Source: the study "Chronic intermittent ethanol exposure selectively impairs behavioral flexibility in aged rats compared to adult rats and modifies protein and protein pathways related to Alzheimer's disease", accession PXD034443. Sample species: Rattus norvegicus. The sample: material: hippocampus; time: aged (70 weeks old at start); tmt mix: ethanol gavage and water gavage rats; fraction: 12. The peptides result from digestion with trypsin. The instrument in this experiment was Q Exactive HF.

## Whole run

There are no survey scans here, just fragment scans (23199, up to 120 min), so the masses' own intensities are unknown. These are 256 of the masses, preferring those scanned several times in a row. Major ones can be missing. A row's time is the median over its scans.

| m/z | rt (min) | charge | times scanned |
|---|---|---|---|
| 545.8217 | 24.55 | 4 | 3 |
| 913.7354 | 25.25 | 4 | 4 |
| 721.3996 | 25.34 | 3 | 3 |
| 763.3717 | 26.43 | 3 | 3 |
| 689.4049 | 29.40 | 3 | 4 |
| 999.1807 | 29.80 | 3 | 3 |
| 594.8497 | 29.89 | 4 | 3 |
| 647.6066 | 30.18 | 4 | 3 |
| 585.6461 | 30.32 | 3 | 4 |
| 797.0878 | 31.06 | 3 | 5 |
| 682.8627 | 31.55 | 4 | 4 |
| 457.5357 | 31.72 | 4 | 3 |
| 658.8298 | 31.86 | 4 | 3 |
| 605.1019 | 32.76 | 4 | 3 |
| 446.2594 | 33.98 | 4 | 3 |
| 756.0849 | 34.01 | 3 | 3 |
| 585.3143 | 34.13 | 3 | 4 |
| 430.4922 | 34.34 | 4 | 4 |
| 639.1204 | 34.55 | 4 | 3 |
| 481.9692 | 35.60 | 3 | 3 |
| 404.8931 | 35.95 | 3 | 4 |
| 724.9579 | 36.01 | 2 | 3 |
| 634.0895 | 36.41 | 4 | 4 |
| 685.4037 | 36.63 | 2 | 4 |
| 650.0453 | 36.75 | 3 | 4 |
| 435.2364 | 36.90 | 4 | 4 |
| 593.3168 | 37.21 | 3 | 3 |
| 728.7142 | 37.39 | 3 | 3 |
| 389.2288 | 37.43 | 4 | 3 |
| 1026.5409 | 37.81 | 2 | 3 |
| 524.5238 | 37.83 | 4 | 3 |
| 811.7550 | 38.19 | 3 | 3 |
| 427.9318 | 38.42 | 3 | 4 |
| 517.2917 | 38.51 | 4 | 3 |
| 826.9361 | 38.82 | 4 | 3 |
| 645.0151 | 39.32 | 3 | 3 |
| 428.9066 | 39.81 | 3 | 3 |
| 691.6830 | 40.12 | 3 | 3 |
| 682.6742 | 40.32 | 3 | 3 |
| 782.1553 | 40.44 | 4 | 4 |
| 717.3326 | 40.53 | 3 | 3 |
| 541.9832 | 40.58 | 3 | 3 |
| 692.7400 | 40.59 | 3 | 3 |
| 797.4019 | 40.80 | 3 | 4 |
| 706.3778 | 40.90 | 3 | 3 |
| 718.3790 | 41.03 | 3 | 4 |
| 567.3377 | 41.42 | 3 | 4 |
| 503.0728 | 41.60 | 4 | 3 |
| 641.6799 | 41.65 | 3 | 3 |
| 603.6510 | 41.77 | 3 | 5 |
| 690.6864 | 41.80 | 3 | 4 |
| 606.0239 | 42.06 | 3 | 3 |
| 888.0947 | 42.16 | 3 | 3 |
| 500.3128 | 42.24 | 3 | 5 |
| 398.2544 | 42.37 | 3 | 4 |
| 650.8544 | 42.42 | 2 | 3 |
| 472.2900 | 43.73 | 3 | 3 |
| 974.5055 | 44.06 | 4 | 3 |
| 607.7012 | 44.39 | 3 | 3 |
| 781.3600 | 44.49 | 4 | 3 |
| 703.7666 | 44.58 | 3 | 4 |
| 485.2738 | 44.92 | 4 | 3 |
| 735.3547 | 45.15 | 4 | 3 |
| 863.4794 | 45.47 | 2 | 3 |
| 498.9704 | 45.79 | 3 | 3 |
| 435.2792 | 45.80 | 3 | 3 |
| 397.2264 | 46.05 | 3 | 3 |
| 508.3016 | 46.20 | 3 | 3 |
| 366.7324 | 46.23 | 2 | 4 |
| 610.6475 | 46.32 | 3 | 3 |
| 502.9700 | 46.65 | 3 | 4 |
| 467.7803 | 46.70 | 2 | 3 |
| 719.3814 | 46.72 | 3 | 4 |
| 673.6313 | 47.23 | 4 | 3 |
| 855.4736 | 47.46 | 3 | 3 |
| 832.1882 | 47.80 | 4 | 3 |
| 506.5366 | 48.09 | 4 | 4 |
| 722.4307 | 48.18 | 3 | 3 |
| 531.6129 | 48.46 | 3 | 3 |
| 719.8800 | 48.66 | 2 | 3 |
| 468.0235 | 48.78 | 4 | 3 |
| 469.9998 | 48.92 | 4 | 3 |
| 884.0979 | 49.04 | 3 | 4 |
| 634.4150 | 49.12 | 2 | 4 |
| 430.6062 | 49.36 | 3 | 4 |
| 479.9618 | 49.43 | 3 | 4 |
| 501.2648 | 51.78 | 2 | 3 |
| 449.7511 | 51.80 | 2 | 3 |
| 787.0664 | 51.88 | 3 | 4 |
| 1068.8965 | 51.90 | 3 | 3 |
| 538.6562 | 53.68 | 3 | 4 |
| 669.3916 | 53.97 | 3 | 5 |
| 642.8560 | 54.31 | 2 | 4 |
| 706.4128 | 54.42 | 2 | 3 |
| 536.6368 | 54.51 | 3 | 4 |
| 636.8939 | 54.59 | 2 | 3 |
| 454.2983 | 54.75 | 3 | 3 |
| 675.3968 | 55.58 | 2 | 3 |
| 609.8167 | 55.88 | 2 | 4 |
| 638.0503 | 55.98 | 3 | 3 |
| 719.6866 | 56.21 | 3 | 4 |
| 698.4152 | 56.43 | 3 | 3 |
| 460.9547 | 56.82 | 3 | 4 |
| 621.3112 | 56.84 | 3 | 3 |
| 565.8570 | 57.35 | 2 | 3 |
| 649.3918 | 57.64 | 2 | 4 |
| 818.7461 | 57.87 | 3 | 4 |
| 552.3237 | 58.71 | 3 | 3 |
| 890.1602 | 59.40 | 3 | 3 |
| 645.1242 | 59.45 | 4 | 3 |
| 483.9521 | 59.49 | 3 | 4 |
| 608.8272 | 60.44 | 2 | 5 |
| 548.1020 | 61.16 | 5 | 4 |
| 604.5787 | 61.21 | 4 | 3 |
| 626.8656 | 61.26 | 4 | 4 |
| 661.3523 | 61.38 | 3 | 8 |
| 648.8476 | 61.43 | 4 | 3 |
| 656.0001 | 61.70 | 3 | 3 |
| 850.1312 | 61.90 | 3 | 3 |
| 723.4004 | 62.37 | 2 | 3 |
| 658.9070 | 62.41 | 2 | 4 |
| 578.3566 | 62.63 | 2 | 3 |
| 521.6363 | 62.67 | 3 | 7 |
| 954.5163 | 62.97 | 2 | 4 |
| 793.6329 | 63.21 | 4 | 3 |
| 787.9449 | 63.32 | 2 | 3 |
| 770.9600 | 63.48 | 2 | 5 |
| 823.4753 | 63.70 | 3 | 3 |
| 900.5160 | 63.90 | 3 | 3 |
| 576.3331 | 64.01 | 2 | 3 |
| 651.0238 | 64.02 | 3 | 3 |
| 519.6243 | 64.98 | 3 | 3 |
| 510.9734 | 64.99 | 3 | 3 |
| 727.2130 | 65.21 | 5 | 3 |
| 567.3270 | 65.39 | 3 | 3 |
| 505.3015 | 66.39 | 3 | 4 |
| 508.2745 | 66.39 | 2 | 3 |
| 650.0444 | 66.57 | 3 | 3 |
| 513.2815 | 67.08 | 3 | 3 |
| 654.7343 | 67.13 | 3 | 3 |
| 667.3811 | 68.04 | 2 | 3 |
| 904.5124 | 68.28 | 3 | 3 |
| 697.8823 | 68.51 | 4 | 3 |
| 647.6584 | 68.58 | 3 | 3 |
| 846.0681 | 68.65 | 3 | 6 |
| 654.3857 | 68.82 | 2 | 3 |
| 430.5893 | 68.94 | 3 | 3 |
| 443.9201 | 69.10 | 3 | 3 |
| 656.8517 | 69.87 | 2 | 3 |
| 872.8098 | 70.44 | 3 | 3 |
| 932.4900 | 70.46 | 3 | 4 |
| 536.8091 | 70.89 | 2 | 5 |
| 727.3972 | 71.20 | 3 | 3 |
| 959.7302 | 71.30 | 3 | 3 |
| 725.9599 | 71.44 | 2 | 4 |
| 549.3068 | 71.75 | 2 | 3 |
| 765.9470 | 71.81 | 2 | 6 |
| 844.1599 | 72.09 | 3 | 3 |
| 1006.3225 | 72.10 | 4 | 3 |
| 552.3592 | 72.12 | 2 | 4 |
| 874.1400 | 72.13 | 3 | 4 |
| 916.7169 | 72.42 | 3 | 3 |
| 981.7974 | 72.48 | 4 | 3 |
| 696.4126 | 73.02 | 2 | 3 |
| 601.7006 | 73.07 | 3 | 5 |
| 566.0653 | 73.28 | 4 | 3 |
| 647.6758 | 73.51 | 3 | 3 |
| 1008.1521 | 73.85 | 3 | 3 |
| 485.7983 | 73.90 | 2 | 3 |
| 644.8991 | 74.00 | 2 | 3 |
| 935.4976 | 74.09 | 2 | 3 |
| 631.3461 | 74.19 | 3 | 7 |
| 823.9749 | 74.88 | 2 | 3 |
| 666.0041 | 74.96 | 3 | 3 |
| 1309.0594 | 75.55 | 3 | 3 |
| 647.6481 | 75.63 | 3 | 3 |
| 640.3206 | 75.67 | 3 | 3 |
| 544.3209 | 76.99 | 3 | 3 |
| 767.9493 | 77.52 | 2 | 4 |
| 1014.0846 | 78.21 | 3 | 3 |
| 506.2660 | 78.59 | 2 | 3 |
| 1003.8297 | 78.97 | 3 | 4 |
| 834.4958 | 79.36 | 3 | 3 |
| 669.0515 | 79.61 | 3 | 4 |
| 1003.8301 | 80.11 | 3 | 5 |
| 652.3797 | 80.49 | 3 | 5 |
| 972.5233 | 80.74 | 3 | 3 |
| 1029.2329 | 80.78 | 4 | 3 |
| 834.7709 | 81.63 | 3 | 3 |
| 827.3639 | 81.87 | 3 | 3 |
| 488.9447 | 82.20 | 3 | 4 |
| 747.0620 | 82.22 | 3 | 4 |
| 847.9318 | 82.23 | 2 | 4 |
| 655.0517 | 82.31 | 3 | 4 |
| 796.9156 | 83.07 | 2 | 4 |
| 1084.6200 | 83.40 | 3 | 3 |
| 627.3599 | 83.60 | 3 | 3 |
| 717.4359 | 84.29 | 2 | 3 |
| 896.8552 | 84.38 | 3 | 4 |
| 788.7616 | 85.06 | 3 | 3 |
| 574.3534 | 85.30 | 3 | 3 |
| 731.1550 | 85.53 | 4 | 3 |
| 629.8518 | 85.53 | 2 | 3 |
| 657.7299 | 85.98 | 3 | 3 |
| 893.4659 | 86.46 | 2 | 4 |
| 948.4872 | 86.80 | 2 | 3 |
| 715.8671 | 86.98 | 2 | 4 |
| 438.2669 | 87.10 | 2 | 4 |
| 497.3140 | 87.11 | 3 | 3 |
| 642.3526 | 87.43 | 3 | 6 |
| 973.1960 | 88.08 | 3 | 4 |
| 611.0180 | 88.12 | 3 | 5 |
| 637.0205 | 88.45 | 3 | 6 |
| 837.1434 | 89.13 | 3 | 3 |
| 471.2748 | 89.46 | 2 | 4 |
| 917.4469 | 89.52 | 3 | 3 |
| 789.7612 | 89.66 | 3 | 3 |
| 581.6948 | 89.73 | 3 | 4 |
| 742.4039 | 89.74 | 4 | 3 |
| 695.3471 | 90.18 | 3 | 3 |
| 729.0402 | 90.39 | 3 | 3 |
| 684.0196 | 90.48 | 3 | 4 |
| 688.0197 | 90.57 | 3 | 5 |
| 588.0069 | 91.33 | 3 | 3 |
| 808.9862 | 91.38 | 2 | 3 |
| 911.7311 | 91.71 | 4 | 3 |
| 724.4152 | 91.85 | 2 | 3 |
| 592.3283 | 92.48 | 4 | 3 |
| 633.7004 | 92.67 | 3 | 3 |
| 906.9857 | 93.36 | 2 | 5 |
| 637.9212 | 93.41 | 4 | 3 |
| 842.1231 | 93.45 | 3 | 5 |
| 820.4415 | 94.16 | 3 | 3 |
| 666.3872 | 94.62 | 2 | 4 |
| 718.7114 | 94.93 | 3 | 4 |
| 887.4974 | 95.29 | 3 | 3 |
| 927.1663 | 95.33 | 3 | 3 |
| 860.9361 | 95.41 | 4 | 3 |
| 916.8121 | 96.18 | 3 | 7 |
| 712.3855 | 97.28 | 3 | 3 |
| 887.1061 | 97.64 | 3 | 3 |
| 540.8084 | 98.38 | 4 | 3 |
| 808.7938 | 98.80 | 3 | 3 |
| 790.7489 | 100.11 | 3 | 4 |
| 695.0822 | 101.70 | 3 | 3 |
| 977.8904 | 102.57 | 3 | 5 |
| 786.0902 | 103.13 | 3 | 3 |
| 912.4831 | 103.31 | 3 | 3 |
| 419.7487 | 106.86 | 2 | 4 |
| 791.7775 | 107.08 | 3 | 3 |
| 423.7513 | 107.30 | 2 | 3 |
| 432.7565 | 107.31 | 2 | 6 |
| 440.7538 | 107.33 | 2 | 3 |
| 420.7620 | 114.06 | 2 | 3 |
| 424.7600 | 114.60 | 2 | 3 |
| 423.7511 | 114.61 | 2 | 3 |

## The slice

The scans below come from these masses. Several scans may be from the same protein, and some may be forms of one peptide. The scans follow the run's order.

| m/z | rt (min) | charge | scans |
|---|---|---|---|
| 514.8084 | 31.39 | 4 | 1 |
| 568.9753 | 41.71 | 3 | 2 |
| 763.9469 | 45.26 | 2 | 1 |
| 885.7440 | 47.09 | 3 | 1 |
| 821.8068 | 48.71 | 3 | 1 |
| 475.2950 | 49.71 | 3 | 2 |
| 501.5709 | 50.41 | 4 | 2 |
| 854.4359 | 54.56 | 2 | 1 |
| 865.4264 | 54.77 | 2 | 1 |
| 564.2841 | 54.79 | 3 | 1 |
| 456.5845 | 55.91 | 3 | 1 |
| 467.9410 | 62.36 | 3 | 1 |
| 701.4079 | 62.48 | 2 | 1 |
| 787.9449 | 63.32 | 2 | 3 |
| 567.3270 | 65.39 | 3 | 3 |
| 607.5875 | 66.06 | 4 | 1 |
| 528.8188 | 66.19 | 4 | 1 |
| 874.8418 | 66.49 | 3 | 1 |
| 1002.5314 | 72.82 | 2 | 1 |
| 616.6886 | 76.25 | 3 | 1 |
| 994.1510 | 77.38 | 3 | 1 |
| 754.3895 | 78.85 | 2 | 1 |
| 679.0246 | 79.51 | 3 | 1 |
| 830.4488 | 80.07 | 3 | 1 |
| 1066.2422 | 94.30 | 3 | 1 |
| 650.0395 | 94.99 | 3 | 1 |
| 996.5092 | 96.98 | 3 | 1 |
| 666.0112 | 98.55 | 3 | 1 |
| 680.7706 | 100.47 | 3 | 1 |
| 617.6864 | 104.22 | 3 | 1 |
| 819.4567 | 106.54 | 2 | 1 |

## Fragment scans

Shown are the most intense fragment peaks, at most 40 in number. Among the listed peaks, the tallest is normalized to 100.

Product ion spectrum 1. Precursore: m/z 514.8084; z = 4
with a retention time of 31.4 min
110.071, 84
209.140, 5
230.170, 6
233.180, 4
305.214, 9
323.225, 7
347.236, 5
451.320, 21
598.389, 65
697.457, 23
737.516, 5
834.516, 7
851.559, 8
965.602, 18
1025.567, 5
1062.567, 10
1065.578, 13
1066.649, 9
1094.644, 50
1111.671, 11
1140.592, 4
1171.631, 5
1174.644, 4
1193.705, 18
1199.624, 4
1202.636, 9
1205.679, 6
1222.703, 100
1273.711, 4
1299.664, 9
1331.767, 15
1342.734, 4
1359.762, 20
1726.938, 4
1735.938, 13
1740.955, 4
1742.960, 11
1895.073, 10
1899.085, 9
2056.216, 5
Match: (tmtpro)-K(tmtpro)NNEQHVFK(tmtpro)
Estimated confidence: firm, 99%
From: Complement C2 (Q7TP05)
Peak annotations: 110.071 imm. H, 305.214 intact tag, 451.320 y(1), 598.389 y(2), 697.457 y(3), 737.516 b(1), 834.516 y(4), 851.559 b(2), 965.602 b(3), 1066.649 a(4), 1094.644 b(4), 1222.703 b(5), 1331.767 a(6), 1342.734 b(6)-NH3, 1359.762 b(6), 2056.216 prec

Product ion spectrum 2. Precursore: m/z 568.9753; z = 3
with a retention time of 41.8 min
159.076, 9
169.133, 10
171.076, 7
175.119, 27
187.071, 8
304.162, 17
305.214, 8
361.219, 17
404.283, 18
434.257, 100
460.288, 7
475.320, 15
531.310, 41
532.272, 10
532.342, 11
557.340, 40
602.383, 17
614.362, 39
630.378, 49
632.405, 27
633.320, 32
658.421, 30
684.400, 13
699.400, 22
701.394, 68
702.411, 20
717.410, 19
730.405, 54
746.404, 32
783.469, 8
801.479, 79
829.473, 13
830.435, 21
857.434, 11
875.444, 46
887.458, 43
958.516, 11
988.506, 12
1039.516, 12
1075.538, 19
Match: (tmtpro)-EPVSTGESGPVSVR
Estimated confidence: firm, 99%
From: G protein-regulated inducer of neurite outgrowth 1 (Gprin1, A0A8I6AJM0)
Peak annotations: 159.076 int. TG, 175.119 y(1), 187.071 int. GE, 305.214 intact tag, 361.219 y(3), 434.257 b(1), 460.288 y(4), 531.310 b(2), 557.340 y(5), 602.383 a(3), 614.362 y(6), 630.378 b(3), 699.400 b(4)-H2O, 701.394 y(7), 717.410 b(4), 830.435 y(8), 887.458 y(9), 988.506 y(10), 1075.538 y(11)

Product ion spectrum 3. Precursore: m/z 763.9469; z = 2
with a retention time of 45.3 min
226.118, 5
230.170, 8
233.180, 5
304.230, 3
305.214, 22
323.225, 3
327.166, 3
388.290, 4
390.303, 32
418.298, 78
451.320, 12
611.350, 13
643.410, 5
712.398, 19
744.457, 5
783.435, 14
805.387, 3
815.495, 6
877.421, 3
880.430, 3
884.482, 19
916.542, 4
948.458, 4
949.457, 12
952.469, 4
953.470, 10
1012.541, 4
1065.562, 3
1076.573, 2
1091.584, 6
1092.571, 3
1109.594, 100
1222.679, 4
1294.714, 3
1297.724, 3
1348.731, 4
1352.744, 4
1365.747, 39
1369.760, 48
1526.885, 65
Match: (tmtpro)-LPQTATC(cam)K(tmtpro)
Estimated confidence: firm, 99%
From: Complement C2 (Q7TP05)
Peak annotations: 226.118 int. PQ, 305.214 intact tag, 327.166 int. PQT, 390.303 a(1), 418.298 b(1), 451.320 y(1), 611.350 y(2), 643.410 b(3), 712.398 y(3), 744.457 b(4), 783.435 y(4), 815.495 b(5), 884.482 y(5), 916.542 b(6), 1012.541 y(6), 1076.573 b(7), 1091.584 y(7)-H2O, 1092.571 y(7)-NH3, 1109.594 y(7), 1526.885 prec

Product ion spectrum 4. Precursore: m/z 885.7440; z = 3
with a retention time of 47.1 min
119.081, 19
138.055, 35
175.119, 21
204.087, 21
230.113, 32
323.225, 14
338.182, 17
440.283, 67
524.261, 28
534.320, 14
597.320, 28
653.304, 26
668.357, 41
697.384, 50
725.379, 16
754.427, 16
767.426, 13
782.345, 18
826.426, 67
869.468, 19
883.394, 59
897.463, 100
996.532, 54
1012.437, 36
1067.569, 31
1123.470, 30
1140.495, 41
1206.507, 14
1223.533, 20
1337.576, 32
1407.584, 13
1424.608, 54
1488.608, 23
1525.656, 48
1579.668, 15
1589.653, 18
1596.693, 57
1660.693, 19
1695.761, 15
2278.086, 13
Match: unknown

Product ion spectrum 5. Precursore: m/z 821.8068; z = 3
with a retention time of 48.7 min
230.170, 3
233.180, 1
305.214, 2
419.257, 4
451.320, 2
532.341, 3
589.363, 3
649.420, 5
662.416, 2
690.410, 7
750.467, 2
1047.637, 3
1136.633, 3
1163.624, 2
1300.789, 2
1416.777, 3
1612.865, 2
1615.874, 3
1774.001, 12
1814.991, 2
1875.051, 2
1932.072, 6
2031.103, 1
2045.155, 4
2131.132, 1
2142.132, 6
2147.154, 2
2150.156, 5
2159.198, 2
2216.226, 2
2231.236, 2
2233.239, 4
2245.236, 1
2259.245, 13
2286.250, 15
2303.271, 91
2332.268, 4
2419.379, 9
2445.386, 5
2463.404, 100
Match: (tmtpro)-NLGTPTSSTPRPSITPTK(tmtpro)
Estimated confidence: firm, 99%
From: C2CD2-like (C2cd2l, F7EUW3)
Peak annotations: 305.214 intact tag, 419.257 b(1), 451.320 y(1), 532.341 b(2), 589.363 b(3), 649.420 y(3), 662.416 a(4), 690.410 b(4), 750.467 y(4), 1047.637 y(7), 1163.624 b(9), 1300.789 y(9), 1416.777 b(11), 1774.001 y(14), 1814.991 b(15), 1875.051 y(15), 1932.072 y(16), 2045.155 y(17), 2463.404 prec

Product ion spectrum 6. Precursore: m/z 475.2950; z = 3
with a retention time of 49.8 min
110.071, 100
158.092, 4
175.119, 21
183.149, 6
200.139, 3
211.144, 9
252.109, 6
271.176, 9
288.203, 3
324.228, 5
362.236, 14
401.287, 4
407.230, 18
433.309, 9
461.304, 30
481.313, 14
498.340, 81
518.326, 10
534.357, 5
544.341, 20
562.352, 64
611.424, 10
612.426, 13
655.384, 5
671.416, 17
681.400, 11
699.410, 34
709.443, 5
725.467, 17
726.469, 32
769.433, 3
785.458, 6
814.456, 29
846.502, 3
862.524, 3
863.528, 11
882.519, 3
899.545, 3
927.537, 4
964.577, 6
Match: (tmtpro)-GVTHNIPLLR
Estimated confidence: firm, 99%
From: Propionyl-CoA carboxylase alpha chain, mitochondrial (Pcca, P14882)
Peak annotations: 110.071 imm. H, 158.092 y(1)-NH3, 175.119 y(1), 183.149 int. IP-CO, 211.144 int. IP, 252.109 int. HN, 271.176 y(2)-NH3, 288.203 y(2), 324.228 int. IPL, 362.236 b(1), 401.287 y(3), 407.230 b(5)++, 433.309 a(2), 461.304 b(2), 481.313 y(4)-NH3, 498.340 y(4), 534.357 a(3), 544.341 b(3)-H2O, 562.352 b(3), 611.424 y(5), 671.416 a(4), 681.400 b(4)-H2O, 699.410 b(4), 725.467 y(6), 862.524 y(7)

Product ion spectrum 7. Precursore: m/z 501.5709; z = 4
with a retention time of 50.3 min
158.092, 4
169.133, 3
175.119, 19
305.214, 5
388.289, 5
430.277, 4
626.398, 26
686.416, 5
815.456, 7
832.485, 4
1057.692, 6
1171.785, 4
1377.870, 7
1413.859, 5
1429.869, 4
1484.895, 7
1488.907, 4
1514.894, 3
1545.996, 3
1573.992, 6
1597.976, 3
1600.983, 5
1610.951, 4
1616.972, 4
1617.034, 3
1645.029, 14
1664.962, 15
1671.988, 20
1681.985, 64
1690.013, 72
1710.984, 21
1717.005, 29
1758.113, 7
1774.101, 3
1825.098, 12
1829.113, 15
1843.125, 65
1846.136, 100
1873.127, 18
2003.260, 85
Match: (tmtpro)-LREELK(tmtpro)PVALAR
Estimated confidence: firm, 99%
From: Dihydrolipoamide acetyltransferase component of pyruvate dehydrogenase complex (Dbt, F7EMY8)
Peak annotations: 158.092 y(1)-NH3, 175.119 y(1), 305.214 intact tag, 430.277 y(4), 626.398 y(6), 686.416 b(3)-NH3, 815.456 b(4)-NH3, 832.485 b(4), 1171.785 y(8), 1377.870 b(6), 1429.869 y(10), 1545.996 a(8), 1573.992 b(8), 1617.034 a(9), 1645.029 b(9), 1758.113 b(10), 2003.260 prec

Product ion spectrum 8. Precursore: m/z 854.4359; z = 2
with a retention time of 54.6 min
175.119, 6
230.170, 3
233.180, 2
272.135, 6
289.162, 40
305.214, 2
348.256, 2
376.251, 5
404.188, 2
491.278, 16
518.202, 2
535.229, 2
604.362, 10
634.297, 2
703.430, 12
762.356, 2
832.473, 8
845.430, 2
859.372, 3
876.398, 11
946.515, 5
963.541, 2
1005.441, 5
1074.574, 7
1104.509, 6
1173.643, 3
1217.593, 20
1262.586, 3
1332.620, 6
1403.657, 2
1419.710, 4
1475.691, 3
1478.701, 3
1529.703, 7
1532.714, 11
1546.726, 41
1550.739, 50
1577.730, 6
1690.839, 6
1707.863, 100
Match: (tmtpro)-ADIVENQVMDNR
Estimated confidence: firm, 99%
From: Glutathione S-transferase Mu 1 (Gstm1, P04905)
Peak annotations: 175.119 y(1), 272.135 y(2)-NH3, 289.162 y(2), 305.214 intact tag, 348.256 a(1), 376.251 b(1), 404.188 y(3), 491.278 b(2), 518.202 y(4)-NH3, 535.229 y(4), 604.362 b(3), 634.297 y(5), 703.430 b(4), 762.356 y(6), 832.473 b(5), 845.430 prec-H2O++, 859.372 y(7)-NH3, 876.398 y(7), 946.515 b(6), 1005.441 y(8), 1074.574 b(7), 1104.509 y(9), 1173.643 b(8), 1217.593 y(10), 1332.620 y(11), 1419.710 b(10), 1707.863 prec

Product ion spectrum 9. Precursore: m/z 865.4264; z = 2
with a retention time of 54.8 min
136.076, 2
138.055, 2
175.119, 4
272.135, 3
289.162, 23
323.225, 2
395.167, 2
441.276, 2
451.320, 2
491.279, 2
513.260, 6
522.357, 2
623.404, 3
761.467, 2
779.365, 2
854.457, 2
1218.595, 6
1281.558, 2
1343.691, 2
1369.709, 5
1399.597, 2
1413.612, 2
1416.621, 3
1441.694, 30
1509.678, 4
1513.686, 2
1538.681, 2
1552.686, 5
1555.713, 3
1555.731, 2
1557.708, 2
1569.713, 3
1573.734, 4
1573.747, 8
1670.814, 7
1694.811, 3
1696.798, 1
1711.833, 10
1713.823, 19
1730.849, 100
Match: (tmtpro)-ADIVENQVMDNR + a sodium ion in place of a proton (+21.982 Da) (site open)
Estimated confidence: tentative, 40%
From: Glutathione S-transferase Mu 1 (Gstm1, P04905), if the peptide is right
Peak annotations: 175.119 y(1), 272.135 y(2)-NH3, 289.162 y(2), 491.279 b(2), 854.457 b(5), 1441.694 b(10), 1555.731 b(11)

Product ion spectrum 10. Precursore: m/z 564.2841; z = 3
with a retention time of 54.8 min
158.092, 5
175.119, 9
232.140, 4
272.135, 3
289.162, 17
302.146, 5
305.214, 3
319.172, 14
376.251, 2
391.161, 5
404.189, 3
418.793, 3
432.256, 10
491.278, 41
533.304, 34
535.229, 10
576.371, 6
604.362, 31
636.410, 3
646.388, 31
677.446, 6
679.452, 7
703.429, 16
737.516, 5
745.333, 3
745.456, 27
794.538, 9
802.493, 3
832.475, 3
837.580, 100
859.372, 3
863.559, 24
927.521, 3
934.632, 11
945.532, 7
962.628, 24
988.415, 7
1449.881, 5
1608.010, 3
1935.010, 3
Match: (tmtpro)-ADIVEN(-nh3)QVMDNR
Estimated confidence: tentative, 40%
Next best: (tmtpro)-ADIVENQ(-nh3)VMDNR (speculative, 35%)
The peaks do not settle the modification site.
From: Glutathione S-transferase Mu 1 (Gstm1, P04905), if the peptide is right
Peak annotations, assuming the first: 158.092 y(1)-NH3, 175.119 y(1), 272.135 y(2)-NH3, 289.162 y(2), 305.214 intact tag, 376.251 b(1), 404.189 y(3), 491.278 b(2), 535.229 y(4), 576.371 a(3), 604.362 b(3), 703.429 b(4), 745.333 y(6)-NH3, 832.475 b(5), 859.372 y(7), 988.415 y(8)

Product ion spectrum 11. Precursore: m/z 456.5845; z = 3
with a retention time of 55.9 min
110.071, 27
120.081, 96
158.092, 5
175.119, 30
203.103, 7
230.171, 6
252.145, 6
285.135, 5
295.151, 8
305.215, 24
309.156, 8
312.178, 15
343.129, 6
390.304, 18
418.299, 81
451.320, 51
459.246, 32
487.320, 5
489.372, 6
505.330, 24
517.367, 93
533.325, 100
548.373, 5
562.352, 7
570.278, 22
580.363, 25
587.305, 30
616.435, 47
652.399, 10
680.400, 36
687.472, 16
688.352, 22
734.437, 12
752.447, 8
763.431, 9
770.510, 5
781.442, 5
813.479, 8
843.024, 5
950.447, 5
Match: (tmtpro)-LDFTQFHR
Estimated confidence: firm, 99%
From: Cap binding complex dependent translation initiation factor (Ctif, D3ZD47)
Peak annotations: 110.071 imm. H, 120.081 imm. F, 158.092 y(1)-NH3, 175.119 y(1), 285.135 int. FH, 295.151 y(2)-NH3, 305.215 intact tag, 312.178 y(2), 390.304 a(1), 418.299 b(1), 459.246 y(3), 505.330 a(2), 533.325 b(2), 570.278 y(4)-NH3, 587.305 y(4), 652.399 a(3), 680.400 b(3), 688.352 y(5), 763.431 b(4)-H2O, 781.442 b(4), 950.447 y(7)

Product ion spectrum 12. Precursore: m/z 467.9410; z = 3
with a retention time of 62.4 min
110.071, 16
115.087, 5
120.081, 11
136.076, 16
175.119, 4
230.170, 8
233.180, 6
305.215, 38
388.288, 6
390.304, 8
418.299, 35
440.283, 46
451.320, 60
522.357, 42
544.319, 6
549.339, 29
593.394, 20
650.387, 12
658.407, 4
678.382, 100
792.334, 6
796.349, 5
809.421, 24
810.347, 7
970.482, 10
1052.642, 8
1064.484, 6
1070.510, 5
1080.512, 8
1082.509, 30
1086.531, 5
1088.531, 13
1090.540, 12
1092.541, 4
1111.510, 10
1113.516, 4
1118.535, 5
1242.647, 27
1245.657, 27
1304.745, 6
Match: (tmtpro)-IMEMAAK(tmtpro)
Estimated confidence: firm, 99%
From: 4-trimethylaminobutyraldehyde dehydrogenase (Aldh9a1, Q9JLJ3)
Peak annotations: 305.215 intact tag, 390.304 a(1), 418.299 b(1), 451.320 y(1), 522.357 y(2), 549.339 b(2), 593.394 y(3), 650.387 a(3), 678.382 b(3), 809.421 b(4)

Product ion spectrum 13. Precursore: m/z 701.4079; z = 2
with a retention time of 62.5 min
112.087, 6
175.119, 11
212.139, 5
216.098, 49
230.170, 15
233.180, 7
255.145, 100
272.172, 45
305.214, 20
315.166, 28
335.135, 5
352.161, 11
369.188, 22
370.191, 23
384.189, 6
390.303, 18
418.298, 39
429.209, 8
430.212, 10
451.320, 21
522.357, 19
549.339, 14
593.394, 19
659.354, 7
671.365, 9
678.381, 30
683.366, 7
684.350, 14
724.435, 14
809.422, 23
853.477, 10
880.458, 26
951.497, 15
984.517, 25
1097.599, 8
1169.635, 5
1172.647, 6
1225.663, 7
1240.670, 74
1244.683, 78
The same neutral mass as scan 12, at another charge and at about the same time. The peaks in common include scan 12's b(1), b(2), b(3), b(4), y(1), y(2) and y(3).
Match: (tmtpro)-IMEMAAK(tmtpro)
Estimated confidence: firm, 99%
From: 4-trimethylaminobutyraldehyde dehydrogenase (Aldh9a1, Q9JLJ3)
Peak annotations: 305.214 intact tag, 390.303 a(1), 418.298 b(1), 451.320 y(1), 522.357 y(2), 549.339 b(2), 593.394 y(3), 678.381 b(3), 724.435 y(4), 809.422 b(4), 853.477 y(5), 880.458 b(5), 951.497 b(6), 984.517 y(6)

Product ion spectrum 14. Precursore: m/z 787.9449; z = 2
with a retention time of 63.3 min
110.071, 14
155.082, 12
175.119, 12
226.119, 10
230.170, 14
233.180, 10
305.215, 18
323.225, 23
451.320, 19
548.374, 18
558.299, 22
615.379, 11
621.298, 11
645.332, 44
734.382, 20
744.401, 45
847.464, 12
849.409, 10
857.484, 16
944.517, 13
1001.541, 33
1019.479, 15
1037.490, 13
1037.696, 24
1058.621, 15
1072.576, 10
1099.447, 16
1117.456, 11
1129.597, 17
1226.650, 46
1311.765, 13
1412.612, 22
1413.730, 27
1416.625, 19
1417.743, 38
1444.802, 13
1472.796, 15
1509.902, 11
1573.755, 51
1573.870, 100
Match: (tmtpro)-WLQDYNK(tmtpro)
Estimated confidence: good, 90%
From: ATP synthase subunit s, mitochondrial (Dmac2l, Q5XIM4)
Peak annotations: 305.215 intact tag, 451.320 y(1), 847.464 b(4)

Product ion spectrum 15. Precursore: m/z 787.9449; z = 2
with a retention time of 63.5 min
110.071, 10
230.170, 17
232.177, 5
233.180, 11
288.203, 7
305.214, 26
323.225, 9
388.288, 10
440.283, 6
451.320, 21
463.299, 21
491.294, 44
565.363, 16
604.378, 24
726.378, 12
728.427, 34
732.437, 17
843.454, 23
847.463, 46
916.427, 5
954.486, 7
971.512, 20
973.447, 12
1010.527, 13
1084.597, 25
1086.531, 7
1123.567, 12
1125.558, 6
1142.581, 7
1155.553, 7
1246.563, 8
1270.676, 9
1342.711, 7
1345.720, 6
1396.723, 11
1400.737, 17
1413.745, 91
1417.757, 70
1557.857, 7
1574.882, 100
Match: (tmtpro)-WLQDYNK(tmtpro)
Estimated confidence: firm, 99%
From: ATP synthase subunit s, mitochondrial (Dmac2l, Q5XIM4)
Peak annotations: 305.214 intact tag, 451.320 y(1), 463.299 a(1), 491.294 b(1), 565.363 y(2), 604.378 b(2), 728.427 y(3), 732.437 b(3), 843.454 y(4), 847.463 b(4), 954.486 y(5)-NH3, 971.512 y(5), 1010.527 b(5), 1084.597 y(6), 1574.882 prec

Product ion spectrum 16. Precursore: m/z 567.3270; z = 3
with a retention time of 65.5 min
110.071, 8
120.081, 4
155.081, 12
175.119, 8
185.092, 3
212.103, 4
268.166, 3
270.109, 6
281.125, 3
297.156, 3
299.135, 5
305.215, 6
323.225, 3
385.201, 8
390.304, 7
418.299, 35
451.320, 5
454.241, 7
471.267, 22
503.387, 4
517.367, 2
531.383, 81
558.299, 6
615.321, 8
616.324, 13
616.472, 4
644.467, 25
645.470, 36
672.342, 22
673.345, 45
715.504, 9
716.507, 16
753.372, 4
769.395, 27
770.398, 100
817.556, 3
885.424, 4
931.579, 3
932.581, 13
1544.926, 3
Match: (tmtpro)-LLLATDPGGSPAQR
Estimated confidence: firm, 99%
From: Alpha-tubulin N-acetyltransferase 1 (Atat1, Q6MG11)
Peak annotations: 155.081 int. PG, 175.119 y(1), 185.092 int. SP, 212.103 int. PGG, 270.109 int. DPG, 297.156 int. PAQ, 299.135 int. PGGS, 305.215 intact tag, 385.201 y(8)++, 390.304 a(1), 418.299 b(1), 454.241 y(4)-NH3, 471.267 y(4), 503.387 a(2), 531.383 b(2), 558.299 y(5), 615.321 y(6), 616.472 a(3), 644.467 b(3), 672.342 y(7), 715.504 b(4), 769.395 y(8), 931.579 b(6)

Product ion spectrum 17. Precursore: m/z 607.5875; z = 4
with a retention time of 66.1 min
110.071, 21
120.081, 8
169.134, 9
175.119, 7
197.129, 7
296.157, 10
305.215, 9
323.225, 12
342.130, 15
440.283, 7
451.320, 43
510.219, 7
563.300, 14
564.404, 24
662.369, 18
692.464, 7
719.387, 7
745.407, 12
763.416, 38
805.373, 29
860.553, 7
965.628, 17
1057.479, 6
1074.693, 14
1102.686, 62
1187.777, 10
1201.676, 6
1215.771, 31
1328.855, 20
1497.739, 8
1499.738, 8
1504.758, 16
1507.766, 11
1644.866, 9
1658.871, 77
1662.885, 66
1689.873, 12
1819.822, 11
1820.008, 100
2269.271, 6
Match: (tmtpro)-EEVTPPTPAPEDPAQLK(tmtpro)
Estimated confidence: firm, 99%
From: Protein LYRIC (Mtdh, Q9Z1W6)
Peak annotations: 305.215 intact tag, 342.130 int. PED, 451.320 y(1), 510.219 int. PAPED, 563.300 b(2), 564.404 y(2), 662.369 b(3), 692.464 y(3), 745.407 b(4)-H2O, 763.416 b(4), 860.553 y(5), 1201.676 y(8)

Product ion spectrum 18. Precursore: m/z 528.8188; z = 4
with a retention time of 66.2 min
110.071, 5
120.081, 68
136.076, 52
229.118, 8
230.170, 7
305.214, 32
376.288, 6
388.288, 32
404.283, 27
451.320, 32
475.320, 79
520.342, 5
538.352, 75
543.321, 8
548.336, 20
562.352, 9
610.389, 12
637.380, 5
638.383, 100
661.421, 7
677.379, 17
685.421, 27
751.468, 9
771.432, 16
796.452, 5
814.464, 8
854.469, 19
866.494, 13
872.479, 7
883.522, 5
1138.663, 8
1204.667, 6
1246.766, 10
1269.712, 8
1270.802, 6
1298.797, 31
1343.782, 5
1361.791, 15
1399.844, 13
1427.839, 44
Match: (tmtpro)-VAYLDK(tmtpro)EFSK(tmtpro)
Estimated confidence: firm, 99%
From: GRIP1-associated protein 1 (Gripap1, Q9JHZ4)
Peak annotations: 120.081 imm. F, 136.076 imm. Y, 229.118 int. LD, 305.214 intact tag, 376.288 a(1), 404.283 b(1), 451.320 y(1), 475.320 b(2), 520.342 y(2)-H2O, 538.352 y(2), 548.336 int. DK(tmtpro), 562.352 int. K(tmtpro)E, 610.389 a(3), 638.383 b(3), 661.421 int. LDK(tmtpro), 677.379 int. DK(tmtpro)E, 685.421 y(3), 751.468 b(4), 796.452 y(4)-H2O, 814.464 y(4), 866.494 b(5), 1246.766 y(5), 1270.802 a(6), 1298.797 b(6), 1343.782 y(6)-H2O, 1361.791 y(6), 1399.844 a(7), 1427.839 b(7)

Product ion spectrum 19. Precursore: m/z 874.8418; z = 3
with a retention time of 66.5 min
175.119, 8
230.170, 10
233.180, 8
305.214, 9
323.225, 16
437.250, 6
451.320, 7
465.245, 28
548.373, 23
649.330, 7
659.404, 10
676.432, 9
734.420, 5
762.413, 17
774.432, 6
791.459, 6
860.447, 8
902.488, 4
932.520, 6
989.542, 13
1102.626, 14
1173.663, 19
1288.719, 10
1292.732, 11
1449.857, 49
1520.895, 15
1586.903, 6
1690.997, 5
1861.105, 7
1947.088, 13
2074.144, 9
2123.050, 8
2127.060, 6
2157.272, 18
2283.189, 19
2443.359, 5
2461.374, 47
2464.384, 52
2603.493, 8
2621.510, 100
Match: (tmtpro)-C(cam)PSILGGLAPEK(tmtpro)DQPK(tmtpro)
Estimated confidence: firm, 99%
From: CCR4-NOT transcription complex, subunit 1 (Cnot1, G3V7M0)
Peak annotations: 305.214 intact tag, 437.250 a(1), 451.320 y(1), 465.245 b(1), 548.373 y(2), 649.330 b(3), 659.404 y(3)-NH3, 676.432 y(3), 734.420 a(4), 762.413 b(4), 774.432 y(4)-NH3, 791.459 y(4), 902.488 int. PEK(tmtpro)DQ, 932.520 b(6), 989.542 b(7), 1102.626 b(8), 1173.663 b(9), 1449.857 y(7), 1520.895 y(8), 1690.997 y(10), 1861.105 y(12), 1947.088 b(13)

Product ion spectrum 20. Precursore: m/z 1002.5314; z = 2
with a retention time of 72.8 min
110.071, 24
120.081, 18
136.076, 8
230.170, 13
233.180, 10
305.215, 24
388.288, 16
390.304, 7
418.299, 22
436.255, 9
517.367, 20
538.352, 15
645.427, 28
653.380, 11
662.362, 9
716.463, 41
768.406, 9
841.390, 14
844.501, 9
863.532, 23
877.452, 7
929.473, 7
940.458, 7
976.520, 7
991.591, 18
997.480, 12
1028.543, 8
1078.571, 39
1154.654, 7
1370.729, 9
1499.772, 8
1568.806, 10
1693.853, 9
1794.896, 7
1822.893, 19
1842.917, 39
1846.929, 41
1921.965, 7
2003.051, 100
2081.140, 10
Match: (tmtpro)-MSTGTFVVSQPLNYR
Estimated confidence: good, 90%
From: 4-trimethylaminobutyraldehyde dehydrogenase (Aldh9a1, Q9JLJ3)
Peak annotations: 120.081 imm. F, 136.076 imm. Y, 305.215 intact tag, 436.255 b(1), 662.362 y(5), 877.452 y(7), 929.473 b(6), 976.520 y(8), 1028.543 b(7), 1568.806 y(14)

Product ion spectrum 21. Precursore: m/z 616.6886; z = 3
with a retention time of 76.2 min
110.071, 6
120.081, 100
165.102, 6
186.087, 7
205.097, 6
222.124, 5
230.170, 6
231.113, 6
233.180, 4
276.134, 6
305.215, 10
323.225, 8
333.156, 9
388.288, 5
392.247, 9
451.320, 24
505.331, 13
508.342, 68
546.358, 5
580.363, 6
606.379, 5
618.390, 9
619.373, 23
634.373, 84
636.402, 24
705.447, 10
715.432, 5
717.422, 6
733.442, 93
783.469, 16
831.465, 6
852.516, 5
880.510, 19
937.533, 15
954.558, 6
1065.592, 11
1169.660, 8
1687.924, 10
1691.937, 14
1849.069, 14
Match: (tmtpro)-SIEVFGQFQGK(tmtpro)
Estimated confidence: firm, 99%
From: Complement component C9 (C9, Q62930)
Peak annotations: 120.081 imm. F, 186.087 int. GQ, 205.097 int. FG, 276.134 int. QF, 305.215 intact tag, 333.156 int. FGQ, 392.247 b(1), 451.320 y(1), 505.331 b(2), 508.342 y(2), 606.379 a(3), 618.390 y(3)-H2O, 619.373 y(3)-NH3, 634.373 b(3), 636.402 y(3), 705.447 a(4), 715.432 b(4)-H2O, 733.442 b(4), 783.469 y(4), 852.516 a(5), 880.510 b(5), 937.533 b(6), 1065.592 b(7)

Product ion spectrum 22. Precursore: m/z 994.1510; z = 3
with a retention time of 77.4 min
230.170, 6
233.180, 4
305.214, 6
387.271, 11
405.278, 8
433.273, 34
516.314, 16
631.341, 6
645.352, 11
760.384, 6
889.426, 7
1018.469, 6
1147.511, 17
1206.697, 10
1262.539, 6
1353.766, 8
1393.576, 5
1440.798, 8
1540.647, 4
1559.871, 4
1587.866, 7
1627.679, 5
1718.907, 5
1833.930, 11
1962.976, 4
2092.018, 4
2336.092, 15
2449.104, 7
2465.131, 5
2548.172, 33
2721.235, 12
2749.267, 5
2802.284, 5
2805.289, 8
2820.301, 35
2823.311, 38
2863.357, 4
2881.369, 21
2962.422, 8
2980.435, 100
Match: (tmtpro)-QPDK(tmtpro)EFSFMDEEEEDEIRV
Estimated confidence: firm, 99%
From: CDC42 effector protein (Rho GTPase binding) 4 (Predicted), isoform CRA_a (Cdc42ep4, A0A8I5Y758)
Peak annotations: 305.214 intact tag, 387.271 y(3), 405.278 a(1), 433.273 b(1), 516.314 y(4), 631.341 y(5), 645.352 b(3), 760.384 y(6), 889.426 y(7), 1018.469 y(8), 1147.511 y(9), 1206.697 b(5), 1262.539 y(10), 1353.766 b(6), 1393.576 y(11), 1440.798 b(7), 1540.647 y(12), 1559.871 a(8), 1587.866 b(8), 1627.679 y(13), 1718.907 b(9), 1833.930 b(10), 1962.976 b(11), 2092.018 b(12), 2336.092 y(16), 2465.131 b(15), 2548.172 y(18), 2863.357 b(18), 2980.435 prec

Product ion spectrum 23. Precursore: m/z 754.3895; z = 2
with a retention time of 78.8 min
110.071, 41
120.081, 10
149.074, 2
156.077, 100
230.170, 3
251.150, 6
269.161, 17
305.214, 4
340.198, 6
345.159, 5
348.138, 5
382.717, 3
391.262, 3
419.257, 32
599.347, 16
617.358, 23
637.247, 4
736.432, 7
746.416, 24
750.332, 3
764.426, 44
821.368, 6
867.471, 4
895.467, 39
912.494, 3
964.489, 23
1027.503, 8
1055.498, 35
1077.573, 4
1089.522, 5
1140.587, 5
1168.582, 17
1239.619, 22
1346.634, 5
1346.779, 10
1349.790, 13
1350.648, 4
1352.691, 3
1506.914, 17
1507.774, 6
Match: (tmtpro)-NPTFMC(cam)LALH
Estimated confidence: firm, 99%
From: AP-2 complex subunit alpha (Ap2a1, A0A8I6A4J2)
Peak annotations: 110.071 imm. H, 120.081 imm. F, 156.077 y(1), 251.150 y(2)-H2O, 269.161 y(2), 305.214 intact tag, 340.198 y(3), 345.159 int. C(cam)LA, 391.262 a(1), 419.257 b(1), 599.347 b(3)-H2O, 617.358 b(3), 637.247 int. PTFMC(cam), 736.432 a(4), 746.416 b(4)-H2O, 750.332 int. PTFMC(cam)L, 764.426 b(4), 867.471 a(5), 895.467 b(5), 1027.503 a(6), 1055.498 b(6), 1089.522 y(9), 1140.587 a(7), 1168.582 b(7), 1239.619 b(8), 1352.691 b(9), 1507.774 prec

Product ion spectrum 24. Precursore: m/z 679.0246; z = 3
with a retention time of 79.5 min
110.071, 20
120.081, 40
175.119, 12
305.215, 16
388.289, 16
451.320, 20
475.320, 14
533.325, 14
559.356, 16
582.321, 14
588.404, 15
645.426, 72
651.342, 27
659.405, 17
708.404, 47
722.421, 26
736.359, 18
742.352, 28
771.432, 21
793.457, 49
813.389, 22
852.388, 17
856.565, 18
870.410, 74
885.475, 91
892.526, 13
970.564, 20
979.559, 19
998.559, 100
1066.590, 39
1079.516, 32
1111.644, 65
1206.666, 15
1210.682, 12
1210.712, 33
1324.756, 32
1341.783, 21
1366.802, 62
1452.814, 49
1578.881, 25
Match: (tmtpro)-GYGC(cam)AGVSSVAYGLLTR
Estimated confidence: firm, 99%
From: Glutaryl-CoA dehydrogenase, mitochondrial (Gcdh, A6IY64)
Peak annotations: 175.119 y(1), 305.215 intact tag, 559.356 y(5), 582.321 b(3), 722.421 y(6), 742.352 b(4), 793.457 y(7), 813.389 b(5), 870.410 b(6), 892.526 y(8), 979.559 y(9), 1066.590 y(10)

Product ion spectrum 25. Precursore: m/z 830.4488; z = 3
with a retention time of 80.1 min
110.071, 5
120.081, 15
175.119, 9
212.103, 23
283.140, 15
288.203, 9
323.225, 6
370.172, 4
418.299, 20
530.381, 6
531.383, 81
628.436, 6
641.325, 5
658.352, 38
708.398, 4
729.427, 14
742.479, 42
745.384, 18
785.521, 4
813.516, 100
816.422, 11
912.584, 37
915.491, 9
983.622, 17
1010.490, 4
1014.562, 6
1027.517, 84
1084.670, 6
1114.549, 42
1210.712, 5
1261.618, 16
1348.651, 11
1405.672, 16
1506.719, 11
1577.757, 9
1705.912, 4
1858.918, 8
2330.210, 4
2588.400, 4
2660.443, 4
Match: (tmtpro)-LIPNAVATGSFSPNASPGSEIR
Estimated confidence: firm, 99%
From: Serine/threonine-protein kinase N1 (Pkn1, Q63433)
Peak annotations: 120.081 imm. F, 175.119 y(1), 212.103 int. PN, 283.140 int. PNA, 288.203 y(2), 370.172 int. SPNA, 418.299 b(1), 531.383 b(2), 628.436 b(3), 641.325 y(6)-NH3, 658.352 y(6), 742.479 b(4), 745.384 y(7), 785.521 a(5), 813.516 b(5), 816.422 y(8), 912.584 b(6), 983.622 b(7), 1010.490 y(10)-NH3, 1027.517 y(10), 1084.670 b(8), 1114.549 y(11), 1210.712 b(10)-H2O, 1261.618 y(12), 1348.651 y(13), 1405.672 y(14), 1506.719 y(15), 1577.757 y(16)

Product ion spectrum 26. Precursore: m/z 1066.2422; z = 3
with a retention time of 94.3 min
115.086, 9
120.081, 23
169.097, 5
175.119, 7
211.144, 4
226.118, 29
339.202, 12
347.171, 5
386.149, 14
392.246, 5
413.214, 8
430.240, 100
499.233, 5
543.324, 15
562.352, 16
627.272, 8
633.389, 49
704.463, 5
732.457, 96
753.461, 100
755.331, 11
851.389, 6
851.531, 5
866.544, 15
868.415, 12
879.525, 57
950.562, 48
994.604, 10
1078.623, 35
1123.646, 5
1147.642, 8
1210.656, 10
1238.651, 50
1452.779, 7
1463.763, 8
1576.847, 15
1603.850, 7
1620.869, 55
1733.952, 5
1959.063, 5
Match: (tmtpro)-SGLAVFAQC(cam)PQLPASQNEQLPLLPASR
Estimated confidence: firm, 99%
From: Syntaphilin (Snph, A0A8L2Q5Z5)
Peak annotations: 120.081 imm. F, 169.097 int. PA, 175.119 y(1), 211.144 int. LP, 226.118 int. PQ, 339.202 int. PQL, 347.171 int. FAQ, 386.149 int. QC(cam)P, 392.246 b(1), 413.214 y(4)-NH3, 430.240 y(4), 499.233 int. C(cam)PQL, 543.324 y(5), 562.352 b(3), 627.272 int. PASQNE, 633.389 b(4), 704.463 a(5), 732.457 b(5), 753.461 y(7), 851.531 a(6), 866.544 y(8), 879.525 b(6), 950.562 b(7), 994.604 y(9), 1078.623 b(8), 1123.646 y(10), 1210.656 a(9), 1238.651 b(9), 1452.779 y(13), 1463.763 b(11), 1576.847 b(12), 1603.850 y(15)-NH3, 1620.869 y(15), 1733.952 y(16), 1959.063 y(18)

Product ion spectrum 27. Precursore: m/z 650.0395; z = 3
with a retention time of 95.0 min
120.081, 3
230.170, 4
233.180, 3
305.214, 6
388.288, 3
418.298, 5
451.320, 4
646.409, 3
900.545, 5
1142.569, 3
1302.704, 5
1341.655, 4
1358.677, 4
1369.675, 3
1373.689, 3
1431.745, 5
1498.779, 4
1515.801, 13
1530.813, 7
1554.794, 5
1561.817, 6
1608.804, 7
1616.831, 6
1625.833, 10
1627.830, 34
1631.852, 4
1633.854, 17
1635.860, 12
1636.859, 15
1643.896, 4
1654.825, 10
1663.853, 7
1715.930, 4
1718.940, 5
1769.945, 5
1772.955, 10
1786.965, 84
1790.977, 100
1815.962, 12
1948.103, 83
Match: (tmtpro)-LVEC(cam)LETVLNK(tmtpro) and a sodium ion in place of a proton (+21.982 Da), position not fixed by the fragments
Estimated confidence: speculative, 30%
From: AP-2 complex subunit alpha (Ap2a1, A0A8I6A4J2), if the peptide is right
Peak annotations: 305.214 intact tag, 418.298 b(1), 451.320 y(1), 646.409 b(3), 1302.704 y(8), 1431.745 y(9), 1530.813 y(10), 1948.103 prec

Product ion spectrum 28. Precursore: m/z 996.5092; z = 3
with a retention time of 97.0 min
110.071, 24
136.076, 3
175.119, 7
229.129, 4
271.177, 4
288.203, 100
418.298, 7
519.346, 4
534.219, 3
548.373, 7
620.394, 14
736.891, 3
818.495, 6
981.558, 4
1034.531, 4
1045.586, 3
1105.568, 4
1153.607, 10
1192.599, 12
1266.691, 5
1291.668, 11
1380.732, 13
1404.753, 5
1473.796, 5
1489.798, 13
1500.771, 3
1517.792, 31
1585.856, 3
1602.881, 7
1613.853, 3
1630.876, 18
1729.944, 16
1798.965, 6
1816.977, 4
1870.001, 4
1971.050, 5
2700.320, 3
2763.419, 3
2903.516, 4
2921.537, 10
Match: no reliable match

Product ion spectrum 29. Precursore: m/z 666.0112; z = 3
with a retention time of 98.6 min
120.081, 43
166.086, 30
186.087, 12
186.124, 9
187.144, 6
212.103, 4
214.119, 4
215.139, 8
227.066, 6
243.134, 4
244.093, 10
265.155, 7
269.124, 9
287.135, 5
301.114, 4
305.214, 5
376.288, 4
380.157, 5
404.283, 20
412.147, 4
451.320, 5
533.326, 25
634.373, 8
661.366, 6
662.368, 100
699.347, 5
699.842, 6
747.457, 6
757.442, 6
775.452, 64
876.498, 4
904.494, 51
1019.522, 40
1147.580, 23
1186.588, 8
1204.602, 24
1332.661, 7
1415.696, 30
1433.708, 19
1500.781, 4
Match: (tmtpro)-VEELEDQGQTLANVF
Estimated confidence: firm, 99%
From: Ephexin-1 (Ngef, Q5BKC9)
Peak annotations: 120.081 imm. F, 166.086 y(1), 186.087 int. QG, 186.124 int. NV-CO, 187.144 int. TL-CO, 214.119 int. NV, 215.139 int. TL, 243.134 int. EL, 244.093 int. DQ, 265.155 y(2), 269.124 int. GQT-H2O, 287.135 int. GQT, 301.114 int. DQG, 305.214 intact tag, 376.288 a(1), 404.283 b(1), 533.326 b(2), 634.373 a(3), 662.368 b(3), 747.457 a(4), 757.442 b(4)-H2O, 775.452 b(4), 876.498 a(5), 904.494 b(5), 1019.522 b(6), 1147.580 b(7), 1186.588 b(8)-H2O, 1204.602 b(8), 1332.661 b(9), 1415.696 b(10)-H2O, 1433.708 b(10)

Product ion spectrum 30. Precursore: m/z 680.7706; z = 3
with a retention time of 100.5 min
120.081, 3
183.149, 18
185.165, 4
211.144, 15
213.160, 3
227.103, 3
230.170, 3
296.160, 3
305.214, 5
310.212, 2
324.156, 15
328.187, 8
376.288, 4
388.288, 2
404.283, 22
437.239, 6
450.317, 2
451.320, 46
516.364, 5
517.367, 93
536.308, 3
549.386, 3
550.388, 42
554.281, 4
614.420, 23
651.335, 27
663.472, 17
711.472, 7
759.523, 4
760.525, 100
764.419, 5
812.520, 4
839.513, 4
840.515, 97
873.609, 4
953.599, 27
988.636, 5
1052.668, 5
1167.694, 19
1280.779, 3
Match: (tmtpro)-VLPPELVDLPLVK(tmtpro)
Estimated confidence: firm, 99%
From: Leucine rich repeats and calponin homology domain containing 1 (Lrch1, F7FCE7)
Peak annotations: 183.149 int. LP-CO, 185.165 int. LV-CO, 211.144 int. LP, 213.160 int. LV, 227.103 int. PE, 305.214 intact tag, 310.212 int. PLV, 324.156 int. PPE, 328.187 int. LVD, 376.288 a(1), 404.283 b(1), 437.239 int. LPPE, 451.320 y(1), 517.367 b(2), 536.308 int. PPELV, 550.388 y(2), 554.281 int. PELVD, 614.420 b(3), 651.335 int. PPELVD, 663.472 y(3), 711.472 b(4), 760.525 y(4), 812.520 a(5), 840.515 b(5), 873.609 y(5), 953.599 b(6), 988.636 y(6), 1052.668 b(7), 1167.694 b(8), 1280.779 b(9)

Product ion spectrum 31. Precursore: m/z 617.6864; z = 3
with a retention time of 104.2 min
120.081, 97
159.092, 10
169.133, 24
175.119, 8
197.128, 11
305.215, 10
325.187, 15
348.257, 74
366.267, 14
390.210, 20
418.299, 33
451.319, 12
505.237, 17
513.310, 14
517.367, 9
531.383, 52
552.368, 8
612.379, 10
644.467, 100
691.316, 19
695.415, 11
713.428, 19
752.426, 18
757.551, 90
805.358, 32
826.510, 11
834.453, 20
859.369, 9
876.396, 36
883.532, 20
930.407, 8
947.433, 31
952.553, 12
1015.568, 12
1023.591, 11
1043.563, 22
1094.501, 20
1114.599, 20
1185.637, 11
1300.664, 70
Match: (tmtpro)-ILLLFAANWDQSR
Estimated confidence: firm, 99%
From: Clavesin-1 (Clvs1, A6JFQ6)
Peak annotations: 120.081 imm. F, 159.092 imm. W, 175.119 y(1), 305.215 intact tag, 390.210 y(3), 418.299 b(1), 505.237 y(4), 531.383 b(2), 644.467 b(3), 691.316 y(5), 757.551 b(4), 805.358 y(6), 859.369 y(7)-NH3, 876.396 y(7), 930.407 y(8)-NH3, 947.433 y(8), 1094.501 y(9)

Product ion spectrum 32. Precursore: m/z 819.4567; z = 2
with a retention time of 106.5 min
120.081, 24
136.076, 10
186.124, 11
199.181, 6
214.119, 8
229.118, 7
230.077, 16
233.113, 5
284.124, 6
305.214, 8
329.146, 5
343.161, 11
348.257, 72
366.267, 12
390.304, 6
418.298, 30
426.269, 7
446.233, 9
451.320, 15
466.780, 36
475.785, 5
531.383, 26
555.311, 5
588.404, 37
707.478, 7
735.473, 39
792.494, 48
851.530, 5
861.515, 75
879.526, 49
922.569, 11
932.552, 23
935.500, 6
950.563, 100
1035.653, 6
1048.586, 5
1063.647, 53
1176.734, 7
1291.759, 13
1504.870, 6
Match: (tmtpro)-LLGFGSALLDNVD
Estimated confidence: firm, 99%
From: AP-2 complex subunit alpha (Ap2a1, A0A8I6A4J2)
Peak annotations: 120.081 imm. F, 186.124 int. NV-CO, 214.119 int. NV, 229.118 int. LD, 230.077 int. DN, 233.113 y(2), 305.214 intact tag, 329.146 y(3)-H2O, 343.161 int. LDN, 390.304 a(1), 418.298 b(1), 531.383 b(2), 588.404 b(3), 707.478 a(4), 735.473 b(4), 792.494 b(5), 851.530 a(6), 861.515 b(6)-H2O, 879.526 b(6), 922.569 a(7), 932.552 b(7)-H2O, 950.563 b(7), 1035.653 a(8), 1063.647 b(8), 1176.734 b(9), 1291.759 b(10), 1504.870 b(12)

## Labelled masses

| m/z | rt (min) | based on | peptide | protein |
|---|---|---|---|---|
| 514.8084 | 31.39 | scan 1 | (tmtpro)-K(tmtpro)NNEQHVFK(tmtpro) | Complement C2 (Q7TP05) |
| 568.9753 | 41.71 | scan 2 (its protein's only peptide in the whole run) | (tmtpro)-EPVSTGESGPVSVR | Gprin1 (rests on one peptide) |
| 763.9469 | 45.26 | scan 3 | (tmtpro)-LPQTATC(cam)K(tmtpro) | Complement C2 (Q7TP05) |
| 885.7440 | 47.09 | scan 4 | unassigned | - |
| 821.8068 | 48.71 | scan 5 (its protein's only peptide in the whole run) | (tmtpro)-NLGTPTSSTPRPSITPTK(tmtpro) | C2cd2l (rests on one peptide) |
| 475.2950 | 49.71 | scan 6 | (tmtpro)-GVTHNIPLLR | Pcca |
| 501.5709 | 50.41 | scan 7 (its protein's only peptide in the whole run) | (tmtpro)-LREELK(tmtpro)PVALAR | Dbt (rests on one peptide) |
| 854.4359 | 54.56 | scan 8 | (tmtpro)-ADIVENQVMDNR | Gstm1 |
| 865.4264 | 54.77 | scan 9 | (tmtpro)-ADIVENQVMDNR with a sodium ion in place of a proton (+21.982 Da); the site is not settled (only a guess) | Gstm1, if the peptide is right |
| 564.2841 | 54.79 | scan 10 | (tmtpro)-ADIVEN(-nh3)QVMDNR (only a guess) | Gstm1, if the peptide is right |
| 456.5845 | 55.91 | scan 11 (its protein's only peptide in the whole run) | (tmtpro)-LDFTQFHR | Ctif (rests on one peptide) |
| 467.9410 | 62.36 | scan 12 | (tmtpro)-IMEMAAK(tmtpro) | Aldh9a1 |
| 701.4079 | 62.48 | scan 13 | (tmtpro)-IMEMAAK(tmtpro) | Aldh9a1 |
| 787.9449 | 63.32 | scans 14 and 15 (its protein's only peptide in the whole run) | (tmtpro)-WLQDYNK(tmtpro) | Dmac2l (rests on one peptide) |
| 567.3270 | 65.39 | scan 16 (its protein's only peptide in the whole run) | (tmtpro)-LLLATDPGGSPAQR | Atat1 (rests on one peptide) |
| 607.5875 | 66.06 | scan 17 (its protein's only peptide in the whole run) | (tmtpro)-EEVTPPTPAPEDPAQLK(tmtpro) | Mtdh (rests on one peptide) |
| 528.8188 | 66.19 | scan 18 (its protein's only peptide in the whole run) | (tmtpro)-VAYLDK(tmtpro)EFSK(tmtpro) | Gripap1 (rests on one peptide) |
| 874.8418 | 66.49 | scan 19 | (tmtpro)-C(cam)PSILGGLAPEK(tmtpro)DQPK(tmtpro) | Cnot1 |
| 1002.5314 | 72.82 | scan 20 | (tmtpro)-MSTGTFVVSQPLNYR | Aldh9a1 |
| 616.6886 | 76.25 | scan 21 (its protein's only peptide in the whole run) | (tmtpro)-SIEVFGQFQGK(tmtpro) | C9 (rests on one peptide) |
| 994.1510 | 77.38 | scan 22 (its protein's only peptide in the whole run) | (tmtpro)-QPDK(tmtpro)EFSFMDEEEEDEIRV | Cdc42ep4 (rests on one peptide) |
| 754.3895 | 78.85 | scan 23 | (tmtpro)-NPTFMC(cam)LALH | Ap2a1 |
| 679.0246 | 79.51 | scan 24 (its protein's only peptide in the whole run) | (tmtpro)-GYGC(cam)AGVSSVAYGLLTR | Gcdh (rests on one peptide) |
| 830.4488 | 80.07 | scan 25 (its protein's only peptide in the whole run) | (tmtpro)-LIPNAVATGSFSPNASPGSEIR | Pkn1 (rests on one peptide) |
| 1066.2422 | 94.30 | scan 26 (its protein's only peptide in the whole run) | (tmtpro)-SGLAVFAQC(cam)PQLPASQNEQLPLLPASR | Snph (rests on one peptide) |
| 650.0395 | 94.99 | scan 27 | (tmtpro)-LVEC(cam)LETVLNK(tmtpro) with a sodium ion in place of a proton (+21.982 Da); the site is not settled (only a guess) | Ap2a1, if the peptide is right |
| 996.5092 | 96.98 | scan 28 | unassigned | - |
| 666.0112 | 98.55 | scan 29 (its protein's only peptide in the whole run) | (tmtpro)-VEELEDQGQTLANVF | Ngef (rests on one peptide) |
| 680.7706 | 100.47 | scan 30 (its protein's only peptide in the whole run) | (tmtpro)-VLPPELVDLPLVK(tmtpro) | Lrch1 (rests on one peptide) |
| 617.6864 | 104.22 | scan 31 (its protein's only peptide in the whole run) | (tmtpro)-ILLLFAANWDQSR | Clvs1 (rests on one peptide) |
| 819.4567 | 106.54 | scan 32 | (tmtpro)-LLGFGSALLDNVD | Ap2a1 |

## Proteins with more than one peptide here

- Scans 1 and 3: 2 peptides of Complement C2 (Q7TP05). These scans cover residues 798-806 and 961-968 of its 1116 residues.
- Scans 12, 13 and 20: 2 peptides of 4-trimethylaminobutyraldehyde dehydrogenase (Aldh9a1, Q9JLJ3). These scans cover residues 1-15 and 240-246 of its 494 residues.
- Scans 23 and 32: 2 peptides of AP-2 complex subunit alpha (Ap2a1, A0A8I6A4J2). These scans cover residues 159-168 and 948-960 of its 1017 residues. Scan 27 may belong here too.